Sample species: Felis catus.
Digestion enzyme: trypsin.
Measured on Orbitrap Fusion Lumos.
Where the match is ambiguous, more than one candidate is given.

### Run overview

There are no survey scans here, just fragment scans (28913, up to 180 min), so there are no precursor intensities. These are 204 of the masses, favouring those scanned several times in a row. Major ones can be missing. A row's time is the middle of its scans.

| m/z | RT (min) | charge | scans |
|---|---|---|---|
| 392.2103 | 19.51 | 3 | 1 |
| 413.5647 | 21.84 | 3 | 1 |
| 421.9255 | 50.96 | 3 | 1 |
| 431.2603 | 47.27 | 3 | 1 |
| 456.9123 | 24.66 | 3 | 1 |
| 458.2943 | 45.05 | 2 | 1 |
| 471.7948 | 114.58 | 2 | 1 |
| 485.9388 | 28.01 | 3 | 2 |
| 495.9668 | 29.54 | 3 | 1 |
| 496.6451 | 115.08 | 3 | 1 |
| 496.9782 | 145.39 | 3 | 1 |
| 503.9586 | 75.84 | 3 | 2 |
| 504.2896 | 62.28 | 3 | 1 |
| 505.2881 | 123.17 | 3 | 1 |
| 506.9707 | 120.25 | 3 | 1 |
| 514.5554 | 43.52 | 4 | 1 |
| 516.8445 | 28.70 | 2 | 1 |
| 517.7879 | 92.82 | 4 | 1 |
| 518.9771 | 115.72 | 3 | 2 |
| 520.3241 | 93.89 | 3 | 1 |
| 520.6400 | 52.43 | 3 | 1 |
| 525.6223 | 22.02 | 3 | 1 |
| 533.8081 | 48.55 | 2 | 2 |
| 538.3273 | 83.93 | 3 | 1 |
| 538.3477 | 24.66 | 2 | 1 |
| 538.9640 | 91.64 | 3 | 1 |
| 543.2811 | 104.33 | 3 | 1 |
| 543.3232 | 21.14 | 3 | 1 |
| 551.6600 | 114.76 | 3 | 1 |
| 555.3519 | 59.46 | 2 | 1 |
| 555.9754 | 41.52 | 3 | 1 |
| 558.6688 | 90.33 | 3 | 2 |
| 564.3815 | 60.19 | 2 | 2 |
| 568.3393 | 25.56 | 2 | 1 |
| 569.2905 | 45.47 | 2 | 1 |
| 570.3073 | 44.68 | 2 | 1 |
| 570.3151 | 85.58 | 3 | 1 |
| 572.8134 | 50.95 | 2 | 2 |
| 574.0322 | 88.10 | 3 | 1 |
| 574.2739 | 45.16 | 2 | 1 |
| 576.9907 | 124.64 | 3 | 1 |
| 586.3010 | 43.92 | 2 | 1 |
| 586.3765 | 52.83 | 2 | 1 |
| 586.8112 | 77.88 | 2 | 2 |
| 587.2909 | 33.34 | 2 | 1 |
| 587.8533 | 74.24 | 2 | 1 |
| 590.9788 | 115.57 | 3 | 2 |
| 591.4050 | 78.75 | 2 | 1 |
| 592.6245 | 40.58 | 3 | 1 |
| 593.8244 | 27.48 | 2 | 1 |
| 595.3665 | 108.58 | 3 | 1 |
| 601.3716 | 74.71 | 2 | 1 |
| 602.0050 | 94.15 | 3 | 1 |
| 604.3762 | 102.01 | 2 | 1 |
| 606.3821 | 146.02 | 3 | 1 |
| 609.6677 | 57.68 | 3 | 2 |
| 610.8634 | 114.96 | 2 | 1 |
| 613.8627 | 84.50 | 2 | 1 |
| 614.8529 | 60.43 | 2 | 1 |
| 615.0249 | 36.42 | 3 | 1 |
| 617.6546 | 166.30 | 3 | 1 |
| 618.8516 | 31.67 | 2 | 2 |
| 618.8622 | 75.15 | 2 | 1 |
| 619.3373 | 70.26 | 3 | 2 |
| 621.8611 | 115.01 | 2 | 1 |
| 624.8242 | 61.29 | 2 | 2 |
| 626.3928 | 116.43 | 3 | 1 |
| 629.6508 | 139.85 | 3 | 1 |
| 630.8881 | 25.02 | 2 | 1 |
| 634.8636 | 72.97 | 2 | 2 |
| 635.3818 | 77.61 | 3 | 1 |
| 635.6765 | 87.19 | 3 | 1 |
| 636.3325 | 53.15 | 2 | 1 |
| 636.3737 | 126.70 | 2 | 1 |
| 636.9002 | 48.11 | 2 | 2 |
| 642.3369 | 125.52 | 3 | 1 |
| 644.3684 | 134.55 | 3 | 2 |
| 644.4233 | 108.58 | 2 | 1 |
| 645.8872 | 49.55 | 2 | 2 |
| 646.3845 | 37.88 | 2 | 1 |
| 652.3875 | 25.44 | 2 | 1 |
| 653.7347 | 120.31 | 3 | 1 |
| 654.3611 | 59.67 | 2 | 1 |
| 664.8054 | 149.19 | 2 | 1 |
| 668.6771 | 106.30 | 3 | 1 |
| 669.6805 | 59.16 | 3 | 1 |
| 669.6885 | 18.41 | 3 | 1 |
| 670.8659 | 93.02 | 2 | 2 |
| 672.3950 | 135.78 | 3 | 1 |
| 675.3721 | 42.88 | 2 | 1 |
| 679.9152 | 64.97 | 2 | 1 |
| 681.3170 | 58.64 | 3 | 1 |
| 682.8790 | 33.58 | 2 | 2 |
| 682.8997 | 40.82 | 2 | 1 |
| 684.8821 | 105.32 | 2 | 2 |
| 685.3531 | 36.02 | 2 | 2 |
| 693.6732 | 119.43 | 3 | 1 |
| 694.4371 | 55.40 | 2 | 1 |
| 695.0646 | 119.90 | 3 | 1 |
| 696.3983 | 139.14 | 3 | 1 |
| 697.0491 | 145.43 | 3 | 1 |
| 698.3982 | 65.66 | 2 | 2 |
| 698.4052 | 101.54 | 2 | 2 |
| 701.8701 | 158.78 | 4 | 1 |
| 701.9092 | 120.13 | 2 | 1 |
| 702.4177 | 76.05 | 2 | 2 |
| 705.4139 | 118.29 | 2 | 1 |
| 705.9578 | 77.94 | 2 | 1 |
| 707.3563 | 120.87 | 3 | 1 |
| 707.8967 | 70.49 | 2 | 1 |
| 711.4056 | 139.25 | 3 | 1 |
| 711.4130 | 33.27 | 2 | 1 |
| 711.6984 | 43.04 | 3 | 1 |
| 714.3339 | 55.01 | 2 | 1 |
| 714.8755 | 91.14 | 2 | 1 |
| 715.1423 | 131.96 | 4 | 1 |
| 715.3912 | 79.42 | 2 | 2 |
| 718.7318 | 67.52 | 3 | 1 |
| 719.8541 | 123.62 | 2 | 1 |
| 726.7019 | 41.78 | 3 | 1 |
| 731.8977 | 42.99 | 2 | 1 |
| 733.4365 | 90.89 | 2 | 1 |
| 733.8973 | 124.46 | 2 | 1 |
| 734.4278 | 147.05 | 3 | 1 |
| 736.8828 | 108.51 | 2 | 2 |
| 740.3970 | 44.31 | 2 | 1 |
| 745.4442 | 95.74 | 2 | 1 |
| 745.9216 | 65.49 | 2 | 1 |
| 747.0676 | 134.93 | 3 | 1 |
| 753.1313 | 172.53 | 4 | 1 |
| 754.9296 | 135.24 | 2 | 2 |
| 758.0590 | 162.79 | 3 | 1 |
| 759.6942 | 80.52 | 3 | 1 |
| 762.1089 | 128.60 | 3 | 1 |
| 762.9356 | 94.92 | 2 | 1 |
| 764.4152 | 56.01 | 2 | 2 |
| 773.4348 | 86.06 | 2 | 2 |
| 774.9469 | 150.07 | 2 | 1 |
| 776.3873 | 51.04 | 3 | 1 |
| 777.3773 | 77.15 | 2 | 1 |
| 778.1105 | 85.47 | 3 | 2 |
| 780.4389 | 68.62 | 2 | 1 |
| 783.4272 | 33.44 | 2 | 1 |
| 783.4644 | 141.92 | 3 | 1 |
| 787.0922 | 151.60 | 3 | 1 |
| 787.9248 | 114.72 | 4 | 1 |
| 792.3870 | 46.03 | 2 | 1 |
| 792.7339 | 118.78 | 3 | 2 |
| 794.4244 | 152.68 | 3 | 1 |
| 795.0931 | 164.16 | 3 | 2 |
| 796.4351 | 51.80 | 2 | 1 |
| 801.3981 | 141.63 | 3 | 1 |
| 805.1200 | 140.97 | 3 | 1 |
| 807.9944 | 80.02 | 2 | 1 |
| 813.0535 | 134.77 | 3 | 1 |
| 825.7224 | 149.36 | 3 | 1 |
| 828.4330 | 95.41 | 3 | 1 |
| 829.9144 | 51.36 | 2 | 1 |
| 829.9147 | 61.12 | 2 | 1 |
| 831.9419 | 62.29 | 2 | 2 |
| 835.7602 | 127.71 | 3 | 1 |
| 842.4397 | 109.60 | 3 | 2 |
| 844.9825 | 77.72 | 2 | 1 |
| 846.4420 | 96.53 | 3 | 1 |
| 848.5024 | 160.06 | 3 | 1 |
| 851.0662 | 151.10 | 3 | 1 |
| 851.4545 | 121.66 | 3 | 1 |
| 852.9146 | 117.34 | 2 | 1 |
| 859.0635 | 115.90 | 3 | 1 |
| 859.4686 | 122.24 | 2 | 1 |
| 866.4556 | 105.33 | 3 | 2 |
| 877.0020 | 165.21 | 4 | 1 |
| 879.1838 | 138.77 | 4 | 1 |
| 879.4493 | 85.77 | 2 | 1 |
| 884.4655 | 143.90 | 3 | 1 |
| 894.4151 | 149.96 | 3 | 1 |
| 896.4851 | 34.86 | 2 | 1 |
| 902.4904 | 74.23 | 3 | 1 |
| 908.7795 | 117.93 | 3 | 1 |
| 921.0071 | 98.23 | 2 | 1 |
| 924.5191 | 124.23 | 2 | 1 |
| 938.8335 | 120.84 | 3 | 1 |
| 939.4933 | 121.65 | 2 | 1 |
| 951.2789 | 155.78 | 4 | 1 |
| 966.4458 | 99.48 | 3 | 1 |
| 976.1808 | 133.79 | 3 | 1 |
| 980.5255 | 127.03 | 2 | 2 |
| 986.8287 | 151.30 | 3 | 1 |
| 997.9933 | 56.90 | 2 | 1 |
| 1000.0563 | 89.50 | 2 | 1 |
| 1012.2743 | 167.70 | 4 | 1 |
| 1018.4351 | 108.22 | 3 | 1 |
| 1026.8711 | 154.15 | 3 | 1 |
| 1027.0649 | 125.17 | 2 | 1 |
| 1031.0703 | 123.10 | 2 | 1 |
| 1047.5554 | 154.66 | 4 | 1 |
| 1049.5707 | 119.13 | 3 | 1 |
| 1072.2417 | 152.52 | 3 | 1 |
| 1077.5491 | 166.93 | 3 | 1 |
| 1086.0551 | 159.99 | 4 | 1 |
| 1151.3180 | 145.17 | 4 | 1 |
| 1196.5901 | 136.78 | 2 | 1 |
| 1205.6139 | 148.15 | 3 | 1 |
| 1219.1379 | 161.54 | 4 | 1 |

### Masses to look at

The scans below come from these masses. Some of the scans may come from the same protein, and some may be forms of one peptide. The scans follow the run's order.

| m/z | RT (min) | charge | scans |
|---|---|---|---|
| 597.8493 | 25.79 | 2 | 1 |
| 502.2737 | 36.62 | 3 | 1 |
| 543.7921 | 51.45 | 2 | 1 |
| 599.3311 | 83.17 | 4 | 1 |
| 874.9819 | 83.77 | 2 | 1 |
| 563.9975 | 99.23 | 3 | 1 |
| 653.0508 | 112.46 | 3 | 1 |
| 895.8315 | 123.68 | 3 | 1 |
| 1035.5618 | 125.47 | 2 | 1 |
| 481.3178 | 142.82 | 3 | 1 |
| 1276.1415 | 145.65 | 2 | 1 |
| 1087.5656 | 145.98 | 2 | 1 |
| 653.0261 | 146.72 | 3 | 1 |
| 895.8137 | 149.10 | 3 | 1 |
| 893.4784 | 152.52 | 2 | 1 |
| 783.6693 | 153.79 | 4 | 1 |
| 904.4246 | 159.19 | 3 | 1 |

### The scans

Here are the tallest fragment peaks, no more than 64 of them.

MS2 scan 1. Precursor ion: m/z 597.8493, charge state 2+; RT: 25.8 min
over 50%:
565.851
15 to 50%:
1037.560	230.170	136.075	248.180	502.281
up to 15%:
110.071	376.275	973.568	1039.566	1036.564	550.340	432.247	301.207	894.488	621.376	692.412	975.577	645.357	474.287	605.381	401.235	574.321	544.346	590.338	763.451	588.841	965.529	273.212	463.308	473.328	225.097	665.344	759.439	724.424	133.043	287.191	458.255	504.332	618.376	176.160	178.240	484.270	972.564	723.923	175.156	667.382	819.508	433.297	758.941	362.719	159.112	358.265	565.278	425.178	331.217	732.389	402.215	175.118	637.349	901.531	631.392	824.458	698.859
Peak assignments:
whole tag: 230.170
a1: 273.212
b1: 301.207
y1-H2O: 358.265
y1: 376.275
b2: 432.247
y2: 463.308
y3: 550.340
b4: 574.321
prec-H2O²⁺: 588.841
y4: 621.376
b5: 645.357
y5: 692.412
b6: 732.389
y6: 763.451
y7: 894.488
First choice: (+229.16)-AMAAASSK(+229.16)
How sure: secure

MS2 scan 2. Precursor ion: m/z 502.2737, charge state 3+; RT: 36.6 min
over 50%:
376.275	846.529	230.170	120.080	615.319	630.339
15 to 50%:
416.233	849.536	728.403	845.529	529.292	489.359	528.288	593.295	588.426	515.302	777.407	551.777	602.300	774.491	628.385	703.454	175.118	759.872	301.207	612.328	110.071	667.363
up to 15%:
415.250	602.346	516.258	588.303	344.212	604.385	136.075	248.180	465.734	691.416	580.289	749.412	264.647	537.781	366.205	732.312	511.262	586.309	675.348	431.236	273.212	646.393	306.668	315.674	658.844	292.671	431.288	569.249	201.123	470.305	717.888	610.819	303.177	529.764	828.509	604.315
Peak assignments:
immonium F: 120.080
y1: 175.118
whole tag: 230.170
y4²⁺: 264.647
y2: 303.177
b1: 344.212
b2: 415.250
y3: 431.236
y4-NH3: 511.262
y4: 528.288
b3: 529.292
a4: 602.346
b4-H2O: 612.328
y5: 615.319
b4: 630.339
y6: 728.403
a5: 749.412
b5: 777.407
First choice: (+229.16)-NANTFISPQQR
How sure: secure

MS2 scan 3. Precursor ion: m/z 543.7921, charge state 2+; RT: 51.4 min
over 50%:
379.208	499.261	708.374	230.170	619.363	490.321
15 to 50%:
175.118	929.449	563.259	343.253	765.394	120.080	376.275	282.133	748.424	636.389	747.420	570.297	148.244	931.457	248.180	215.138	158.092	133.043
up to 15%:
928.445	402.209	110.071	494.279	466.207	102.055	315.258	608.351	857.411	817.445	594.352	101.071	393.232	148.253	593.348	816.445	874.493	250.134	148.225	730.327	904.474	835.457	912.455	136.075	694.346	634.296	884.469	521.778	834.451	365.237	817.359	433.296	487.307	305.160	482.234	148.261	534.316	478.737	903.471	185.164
Peak assignments:
immonium F: 120.080
immonium Y: 136.075
y1-NH3: 158.092
y1: 175.118
whole tag: 230.170
y2-NH3: 305.160
a1: 365.237
y3: 379.208
b1: 393.232
b2: 494.279
b3: 593.348
y6: 694.346
b4: 708.374
b5: 765.394
a6: 884.469
b6: 912.455
First choice: (+229.16)-YTVDGFR
How sure: secure

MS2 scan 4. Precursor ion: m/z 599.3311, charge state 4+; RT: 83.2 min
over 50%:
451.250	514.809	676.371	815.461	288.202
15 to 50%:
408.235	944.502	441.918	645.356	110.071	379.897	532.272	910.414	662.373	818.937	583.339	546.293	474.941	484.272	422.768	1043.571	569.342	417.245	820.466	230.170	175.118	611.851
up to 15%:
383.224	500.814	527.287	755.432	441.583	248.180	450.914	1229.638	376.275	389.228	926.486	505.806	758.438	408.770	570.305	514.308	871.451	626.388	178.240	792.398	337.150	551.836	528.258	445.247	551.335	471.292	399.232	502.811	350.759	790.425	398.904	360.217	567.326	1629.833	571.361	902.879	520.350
Peak assignments:
immonium H: 110.071
y1: 175.118
whole tag: 230.170
y2: 288.202
b6³⁺: 389.228
y3-H2O: 399.232
y7²⁺: 408.235
y3: 417.245
b3²⁺: 422.768
b8³⁺: 451.250
b4²⁺: 471.292
b9³⁺: 484.272
b5-H2O²⁺: 505.806
b5²⁺: 514.809
b10³⁺: 527.287
y4: 532.272
b11³⁺: 546.293
b6²⁺: 583.339
b7²⁺: 611.851
y5: 645.356
b8²⁺: 676.371
y6: 758.438
b10²⁺: 790.425
y7: 815.461
b11²⁺: 818.937
y8-H2O: 926.486
y8: 944.502
y9: 1043.571
y11: 1229.638
First choice: (+229.16)-EK(+229.16)QPSHGEVEGLLDEIR
How sure: secure

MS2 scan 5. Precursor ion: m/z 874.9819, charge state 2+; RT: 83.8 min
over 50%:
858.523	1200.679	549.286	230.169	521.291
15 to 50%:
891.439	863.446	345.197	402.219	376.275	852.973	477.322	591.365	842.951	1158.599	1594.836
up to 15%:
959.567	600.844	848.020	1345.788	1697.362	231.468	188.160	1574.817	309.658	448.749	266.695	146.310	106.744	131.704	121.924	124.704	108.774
Peak assignments:
whole tag: 230.169
b1: 345.197
y1: 376.275
b2: 402.219
y2: 477.322
a3: 521.291
b3: 549.286
y3: 591.365
y10²⁺: 600.844
y6: 858.523
a7: 863.446
b7: 891.439
y7: 959.567
b10: 1158.599
y10: 1200.679
First choice: (+229.16)-DGFPSGTPGLNTK(+229.16)
How sure: secure

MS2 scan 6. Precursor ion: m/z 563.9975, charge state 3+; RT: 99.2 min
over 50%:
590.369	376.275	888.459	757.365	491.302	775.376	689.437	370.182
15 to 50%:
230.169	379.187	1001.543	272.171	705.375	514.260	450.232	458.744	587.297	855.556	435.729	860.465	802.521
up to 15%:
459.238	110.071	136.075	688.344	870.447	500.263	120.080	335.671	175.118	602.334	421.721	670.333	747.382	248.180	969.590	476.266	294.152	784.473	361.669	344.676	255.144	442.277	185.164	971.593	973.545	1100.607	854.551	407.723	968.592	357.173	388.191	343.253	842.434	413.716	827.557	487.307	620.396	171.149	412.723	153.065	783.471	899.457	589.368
Peak assignments:
whole tag: 230.169
y1: 376.275
b3: 459.238
y2: 491.302
b4: 587.297
y3: 590.369
b5-H2O: 670.333
b5: 688.344
y4: 689.437
a6: 747.382
b6-H2O: 757.365
b6: 775.376
y5: 802.521
a7: 860.465
b7-H2O: 870.447
b7: 888.459
a8: 973.545
b8: 1001.543
b9: 1100.607
First choice: (+229.16)-GGDQTSLLVVDK(+229.16)
How sure: secure

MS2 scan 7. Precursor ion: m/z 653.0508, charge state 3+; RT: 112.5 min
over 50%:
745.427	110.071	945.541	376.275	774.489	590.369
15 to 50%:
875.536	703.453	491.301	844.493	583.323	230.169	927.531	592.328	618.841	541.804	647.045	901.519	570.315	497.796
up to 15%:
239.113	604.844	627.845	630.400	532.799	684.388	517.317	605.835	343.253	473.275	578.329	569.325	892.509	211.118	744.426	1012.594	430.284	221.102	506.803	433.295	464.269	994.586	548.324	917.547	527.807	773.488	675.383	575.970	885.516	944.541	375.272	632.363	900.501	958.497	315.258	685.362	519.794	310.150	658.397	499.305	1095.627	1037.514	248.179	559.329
Peak assignments:
immonium H: 110.071
internal TH-CO: 211.118
internal TH-H2O: 221.102
whole tag: 230.169
internal TH: 239.113
internal HTA: 310.150
a1: 315.258
b1: 343.253
y1: 376.275
b2: 430.284
y2: 491.301
y7-H2O²⁺: 497.796
b3-H2O: 499.305
y7²⁺: 506.803
b3: 517.317
b8-H2O²⁺: 532.799
b8²⁺: 541.804
y8-H2O²⁺: 548.324
b9-H2O²⁺: 583.323
y3: 590.369
b9²⁺: 592.328
b10-H2O²⁺: 618.841
b10²⁺: 627.845
b4: 630.400
prec-H2O³⁺: 647.045
b11-H2O²⁺: 675.383
b11²⁺: 684.388
y4: 703.453
b5: 745.427
y5: 774.489
b6: 844.493
y6: 875.536
a7: 917.547
b7-H2O: 927.531
b7: 945.541
y7-H2O: 994.586
y7: 1012.594
y8-H2O: 1095.627
First choice: (+229.16)-LSSLDVTHTALVDK(+229.16)
How sure: secure

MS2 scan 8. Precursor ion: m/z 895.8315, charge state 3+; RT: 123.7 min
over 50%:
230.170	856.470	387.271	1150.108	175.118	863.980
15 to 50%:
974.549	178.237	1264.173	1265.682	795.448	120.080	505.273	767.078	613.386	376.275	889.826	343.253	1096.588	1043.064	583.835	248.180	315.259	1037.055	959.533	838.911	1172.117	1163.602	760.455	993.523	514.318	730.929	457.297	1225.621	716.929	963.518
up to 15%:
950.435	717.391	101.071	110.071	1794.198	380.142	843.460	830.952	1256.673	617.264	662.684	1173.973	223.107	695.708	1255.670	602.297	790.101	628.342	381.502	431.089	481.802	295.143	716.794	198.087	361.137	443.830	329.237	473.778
Peak assignments:
immonium Q: 101.071
immonium H: 110.071
immonium F: 120.080
y1: 175.118
whole tag: 230.170
a1: 315.259
b1: 343.253
y3: 387.271
b2: 457.297
b3: 514.318
b4: 613.386
b9²⁺: 730.929
b5: 760.455
b10²⁺: 795.448
y12²⁺: 856.470
b11²⁺: 863.980
prec-H2O³⁺: 889.826
y8: 959.533
y14²⁺: 963.518
b7: 974.549
b13²⁺: 993.523
y15²⁺: 1037.055
b14²⁺: 1043.064
y9: 1096.588
b16²⁺: 1150.108
y18-NH3²⁺: 1163.602
y18²⁺: 1172.117
First choice: (+229.16)-INGVFVDK(+229.16)EEHMQVVDLVR
How sure: secure

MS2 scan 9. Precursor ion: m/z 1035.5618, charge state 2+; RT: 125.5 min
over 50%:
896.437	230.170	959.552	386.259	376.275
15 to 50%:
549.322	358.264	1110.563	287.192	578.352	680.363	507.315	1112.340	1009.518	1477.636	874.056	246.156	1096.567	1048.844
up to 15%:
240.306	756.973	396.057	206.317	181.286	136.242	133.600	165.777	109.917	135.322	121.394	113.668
Peak assignments:
whole tag: 230.170
b1: 287.192
a2: 358.264
y1: 376.275
b2: 386.259
y2: 507.315
b3: 549.322
y3: 578.352
b4: 680.363
b6: 896.437
y7: 959.552
b7: 1009.518
b8: 1110.563
First choice: (+229.16)-GVYMTDITPQGVAMK(+229.16) selected as M+1
How sure: secure

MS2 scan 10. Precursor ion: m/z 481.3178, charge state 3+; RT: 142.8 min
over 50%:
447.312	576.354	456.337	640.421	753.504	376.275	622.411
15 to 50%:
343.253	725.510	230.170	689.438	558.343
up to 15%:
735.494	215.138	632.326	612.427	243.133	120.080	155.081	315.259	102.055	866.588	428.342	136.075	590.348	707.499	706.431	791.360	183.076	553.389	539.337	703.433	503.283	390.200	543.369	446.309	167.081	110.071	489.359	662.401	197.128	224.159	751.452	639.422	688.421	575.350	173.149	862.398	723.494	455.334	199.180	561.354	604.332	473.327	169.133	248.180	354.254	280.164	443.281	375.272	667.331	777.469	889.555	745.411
Peak assignments:
immonium E: 102.055
internal LE-CO: 215.138
y2²⁺: 224.159
whole tag: 230.170
internal LE: 243.133
y3-NH3²⁺: 280.164
a1: 315.259
b1: 343.253
y1: 376.275
a2: 428.342
y2: 447.312
b2: 456.337
b3: 553.389
y3-H2O: 558.343
y3: 576.354
a4: 612.427
b4-H2O: 622.411
b4: 640.421
y4: 689.438
a5: 725.510
b5-H2O: 735.494
b5: 753.504
b6: 866.588
y6: 889.555
First choice: (+229.16)-LIPSLLEAK(+229.16)
How sure: secure

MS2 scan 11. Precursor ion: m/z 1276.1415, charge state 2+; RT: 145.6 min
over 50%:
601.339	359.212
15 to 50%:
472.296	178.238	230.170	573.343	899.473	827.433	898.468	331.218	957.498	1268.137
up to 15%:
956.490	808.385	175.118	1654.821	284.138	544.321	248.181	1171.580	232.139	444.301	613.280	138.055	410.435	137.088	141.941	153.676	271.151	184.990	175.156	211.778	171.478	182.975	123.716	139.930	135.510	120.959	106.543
Peak assignments:
y1: 175.118
whole tag: 230.170
y2: 232.139
internal PW: 284.138
a1: 331.218
b1: 359.212
a2: 444.301
b2: 472.296
y5: 544.321
a3: 573.343
b3: 601.339
b5: 827.433
b6: 898.468
y8: 956.490
y10: 1171.580
First choice: (+229.16)-ELEPEAPWQASQPWEQALGR
How sure: secure

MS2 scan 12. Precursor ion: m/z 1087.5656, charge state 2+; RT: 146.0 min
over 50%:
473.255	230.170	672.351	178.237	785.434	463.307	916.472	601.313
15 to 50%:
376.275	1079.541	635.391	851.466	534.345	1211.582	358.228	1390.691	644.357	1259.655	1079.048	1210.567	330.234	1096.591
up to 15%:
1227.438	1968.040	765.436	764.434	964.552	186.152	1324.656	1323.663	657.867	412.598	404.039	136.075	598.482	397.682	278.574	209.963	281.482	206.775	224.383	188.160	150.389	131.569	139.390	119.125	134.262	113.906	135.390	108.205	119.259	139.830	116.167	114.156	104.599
Peak assignments:
immonium Y: 136.075
whole tag: 230.170
a1: 330.234
b1: 358.228
y1: 376.275
y2: 463.307
b2: 473.255
y3: 534.345
b3: 601.313
y4: 635.391
a4: 644.357
b4: 672.351
y5: 764.434
b5: 785.434
y6: 851.466
b6: 916.472
y7: 964.552
prec-NH3²⁺: 1079.048
b7: 1079.541
b8: 1210.567
b9: 1323.663
b9+i: 1324.656
First choice: (+229.16)-QDQAIMYMLSETASK(+229.16)
How sure: secure

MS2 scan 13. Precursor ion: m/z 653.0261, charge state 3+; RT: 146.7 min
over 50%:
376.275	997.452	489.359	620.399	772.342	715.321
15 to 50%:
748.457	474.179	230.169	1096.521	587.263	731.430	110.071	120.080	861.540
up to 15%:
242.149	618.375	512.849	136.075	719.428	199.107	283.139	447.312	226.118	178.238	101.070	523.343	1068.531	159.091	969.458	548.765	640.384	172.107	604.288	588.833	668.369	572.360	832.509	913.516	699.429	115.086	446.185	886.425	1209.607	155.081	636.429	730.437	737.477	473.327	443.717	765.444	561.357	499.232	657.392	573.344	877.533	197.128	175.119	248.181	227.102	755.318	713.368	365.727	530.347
Peak assignments:
immonium Q: 101.070
immonium H: 110.071
immonium Y: 136.075
internal GP: 155.081
internal PQ: 226.118
whole tag: 230.169
internal LQ: 242.149
internal QGP: 283.139
y1: 376.275
a3: 446.185
b3: 474.179
y2: 489.359
b8²⁺: 499.232
b9²⁺: 548.765
b4: 587.263
y3: 620.399
b5: 715.321
y4-NH3: 731.430
y4: 748.457
b6-NH3: 755.318
b6: 772.342
y5: 861.540
a8: 969.458
b8: 997.452
a9: 1068.531
b9: 1096.521
b10: 1209.607
First choice: (+42.01)-MYHLQGPQVLQMLK(+229.16)
How sure: secure

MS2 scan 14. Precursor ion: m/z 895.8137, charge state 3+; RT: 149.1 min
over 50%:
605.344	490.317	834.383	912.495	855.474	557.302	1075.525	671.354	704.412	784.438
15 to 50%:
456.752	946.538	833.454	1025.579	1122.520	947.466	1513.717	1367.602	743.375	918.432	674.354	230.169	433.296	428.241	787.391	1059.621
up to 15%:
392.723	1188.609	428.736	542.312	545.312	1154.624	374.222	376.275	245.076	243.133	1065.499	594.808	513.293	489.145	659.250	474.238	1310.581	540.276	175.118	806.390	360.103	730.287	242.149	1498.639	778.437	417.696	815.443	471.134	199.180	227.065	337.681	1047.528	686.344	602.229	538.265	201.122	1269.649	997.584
Peak assignments:
internal ED-H2O: 227.065
whole tag: 230.169
internal LAG: 242.149
internal EL: 243.133
internal ED: 245.076
internal DED: 360.103
b2: 374.222
y1: 376.275
y2: 433.296
internal EDED: 489.145
y3: 490.317
b4: 542.312
y4: 605.344
b5: 671.354
y5: 704.412
b6: 784.438
y6-H2O: 815.443
y6: 833.454
b7: 855.474
b8: 912.495
y7: 946.538
a9: 997.584
b9: 1025.579
y8: 1059.621
b10: 1154.624
b11: 1269.649
b13: 1513.717
First choice: (+229.16)-GSPAELAGLEDEDIIIEVN(+0.98)GGK(+229.16)
How sure: secure

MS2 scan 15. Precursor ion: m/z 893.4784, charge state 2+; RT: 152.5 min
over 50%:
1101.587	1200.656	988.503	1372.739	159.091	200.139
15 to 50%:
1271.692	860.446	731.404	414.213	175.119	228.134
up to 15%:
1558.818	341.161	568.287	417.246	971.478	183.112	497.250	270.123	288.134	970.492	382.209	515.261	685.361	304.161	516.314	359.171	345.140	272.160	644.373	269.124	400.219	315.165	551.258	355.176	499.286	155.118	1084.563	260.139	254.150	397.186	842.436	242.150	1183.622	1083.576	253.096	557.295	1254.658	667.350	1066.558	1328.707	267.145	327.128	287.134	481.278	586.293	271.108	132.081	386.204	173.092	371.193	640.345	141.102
Peak assignments: no ion series assigned
First choice: none found

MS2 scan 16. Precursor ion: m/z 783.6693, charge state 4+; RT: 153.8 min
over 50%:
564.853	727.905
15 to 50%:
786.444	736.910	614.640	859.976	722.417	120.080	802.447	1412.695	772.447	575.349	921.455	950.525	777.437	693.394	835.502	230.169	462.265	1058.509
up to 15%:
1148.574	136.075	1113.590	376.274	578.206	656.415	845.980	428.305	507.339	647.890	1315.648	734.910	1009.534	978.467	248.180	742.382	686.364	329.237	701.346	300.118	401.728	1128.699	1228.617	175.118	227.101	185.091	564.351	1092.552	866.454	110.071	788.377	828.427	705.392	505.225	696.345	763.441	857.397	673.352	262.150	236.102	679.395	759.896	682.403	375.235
Peak assignments:
immonium F: 120.080
immonium Y: 136.075
y1: 175.118
internal PS: 185.091
whole tag: 230.169
y2: 262.150
internal PSD: 300.118
b1: 329.237
y3: 375.235
b2: 428.305
y4: 462.265
b5²⁺: 507.339
b6²⁺: 564.853
y5: 575.349
internal PSDYD: 578.206
b4: 656.415
b8²⁺: 693.394
y6-NH3: 705.392
y6: 722.417
b9-H2O²⁺: 727.905
b9²⁺: 736.910
b10-H2O²⁺: 777.437
b10²⁺: 786.444
y7: 835.502
b11²⁺: 859.976
y8: 950.525
b14²⁺: 1009.534
y9: 1113.590
b6: 1128.699
b16²⁺: 1148.574
y10: 1228.617
y11: 1315.648
y12: 1412.695
First choice: (+229.16)-VVLDK(+229.16)DPC(+57.02)SVFPSDYDLFISLSR selected as M+1
How sure: secure

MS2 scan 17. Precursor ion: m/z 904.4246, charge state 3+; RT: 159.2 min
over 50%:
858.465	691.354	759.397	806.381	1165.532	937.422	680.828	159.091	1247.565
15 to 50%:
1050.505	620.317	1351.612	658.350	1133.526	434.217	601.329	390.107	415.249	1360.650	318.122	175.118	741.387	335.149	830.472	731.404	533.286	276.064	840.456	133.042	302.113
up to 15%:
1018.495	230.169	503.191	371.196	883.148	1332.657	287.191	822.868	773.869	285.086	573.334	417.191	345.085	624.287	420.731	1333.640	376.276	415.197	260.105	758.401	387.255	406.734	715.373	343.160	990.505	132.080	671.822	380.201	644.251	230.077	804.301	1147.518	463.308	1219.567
Peak assignments:
immonium C(cam): 133.042
immonium W: 159.091
y1: 175.118
internal DN: 230.077
whole tag: 230.169
internal VC(+57.02): 260.105
internal C(+57.02)D: 276.064
b1: 287.191
internal WD: 302.113
y2-NH3: 318.122
y2: 335.149
internal DNL: 343.160
a2: 387.255
internal C(+57.02)DN: 390.107
internal LWD: 415.197
b2: 415.249
y3-NH3: 417.191
y3: 434.217
internal C(+57.02)DNL: 503.191
y4: 533.286
a3: 573.334
b3: 601.329
y5: 620.317
b4: 658.350
y6: 691.354
a5: 731.404
b5-H2O: 741.387
b5: 759.397
y7: 806.381
a6: 830.472
b6-H2O: 840.456
b6: 858.465
y8: 937.422
a7: 990.505
b7: 1018.495
y9: 1050.505
b8: 1133.526
y10-H2O: 1147.518
y10: 1165.532
a9: 1219.567
b9: 1247.565
a10: 1332.657
y11: 1351.612
b10: 1360.650
First choice: (+229.16)-GQWGTVC(+57.02)DNLWDLMDASVVC(+57.02)R
How sure: secure

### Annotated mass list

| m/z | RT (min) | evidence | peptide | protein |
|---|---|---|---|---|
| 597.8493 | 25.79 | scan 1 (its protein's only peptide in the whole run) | (+229.16)-AMAAASSK(+229.16) | CCHC-type domain-containing protein (A0ABI7YSQ1) (rests on one peptide) |
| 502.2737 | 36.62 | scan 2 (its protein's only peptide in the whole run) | (+229.16)-NANTFISPQQR | MGP (rests on one peptide) |
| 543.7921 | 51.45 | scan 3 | (+229.16)-YTVDGFR | MARS2 |
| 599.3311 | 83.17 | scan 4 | (+229.16)-EK(+229.16)QPSHGEVEGLLDEIR | LGALS3BP |
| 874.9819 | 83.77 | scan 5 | (+229.16)-DGFPSGTPGLNTK(+229.16) | PAK2 |
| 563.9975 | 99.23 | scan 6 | (+229.16)-GGDQTSLLVVDK(+229.16) | PDZK1 |
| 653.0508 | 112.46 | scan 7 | (+229.16)-LSSLDVTHTALVDK(+229.16) | GLYAT |
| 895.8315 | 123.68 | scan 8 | (+229.16)-INGVFVDK(+229.16)EEHMQVVDLVR | PDZK1 |
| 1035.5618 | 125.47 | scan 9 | (+229.16)-GVYMTDITPQGVAMK(+229.16) selected as M+1 | PDZK1 |
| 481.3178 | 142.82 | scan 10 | (+229.16)-LIPSLLEAK(+229.16) | GLYAT |
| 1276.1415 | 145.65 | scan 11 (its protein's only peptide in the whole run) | (+229.16)-ELEPEAPWQASQPWEQALGR | NOP53 (rests on one peptide) |
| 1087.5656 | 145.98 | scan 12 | (+229.16)-QDQAIMYMLSETASK(+229.16) | GLYAT |
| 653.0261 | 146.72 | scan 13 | (+42.01)-MYHLQGPQVLQMLK(+229.16) | GLYAT |
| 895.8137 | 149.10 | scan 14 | (+229.16)-GSPAELAGLEDEDIIIEVN(+0.98)GGK(+229.16) | PDZK1 |
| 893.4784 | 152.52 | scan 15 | unknown | - |
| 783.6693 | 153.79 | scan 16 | (+229.16)-VVLDK(+229.16)DPC(+57.02)SVFPSDYDLFISLSR selected as M+1 | BST1 |
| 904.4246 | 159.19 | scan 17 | (+229.16)-GQWGTVC(+57.02)DNLWDLMDASVVC(+57.02)R | LGALS3BP |

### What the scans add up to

- Scans 4 and 17: 2 peptides of Galectin-3-binding protein (LGALS3BP, A0ABI7Y9R3). These scans cover residues 43-63 and 333-349 of its 562 residues.
- Scans 6, 8, 9 and 14: 4 peptides of PDZ domain-containing protein (PDZK1, A0ABI7ZKX1). These scans cover residues 133-151, 232-246, 386-397 and 482-503 of its 592 residues.
- Scans 7, 10, 12 and 13: 4 peptides of Glycine N-acyltransferase-like protein (GLYAT, A0ABI7YFY7). These scans cover residues 1-14, 127-150 and 169-182 of its 295 residues.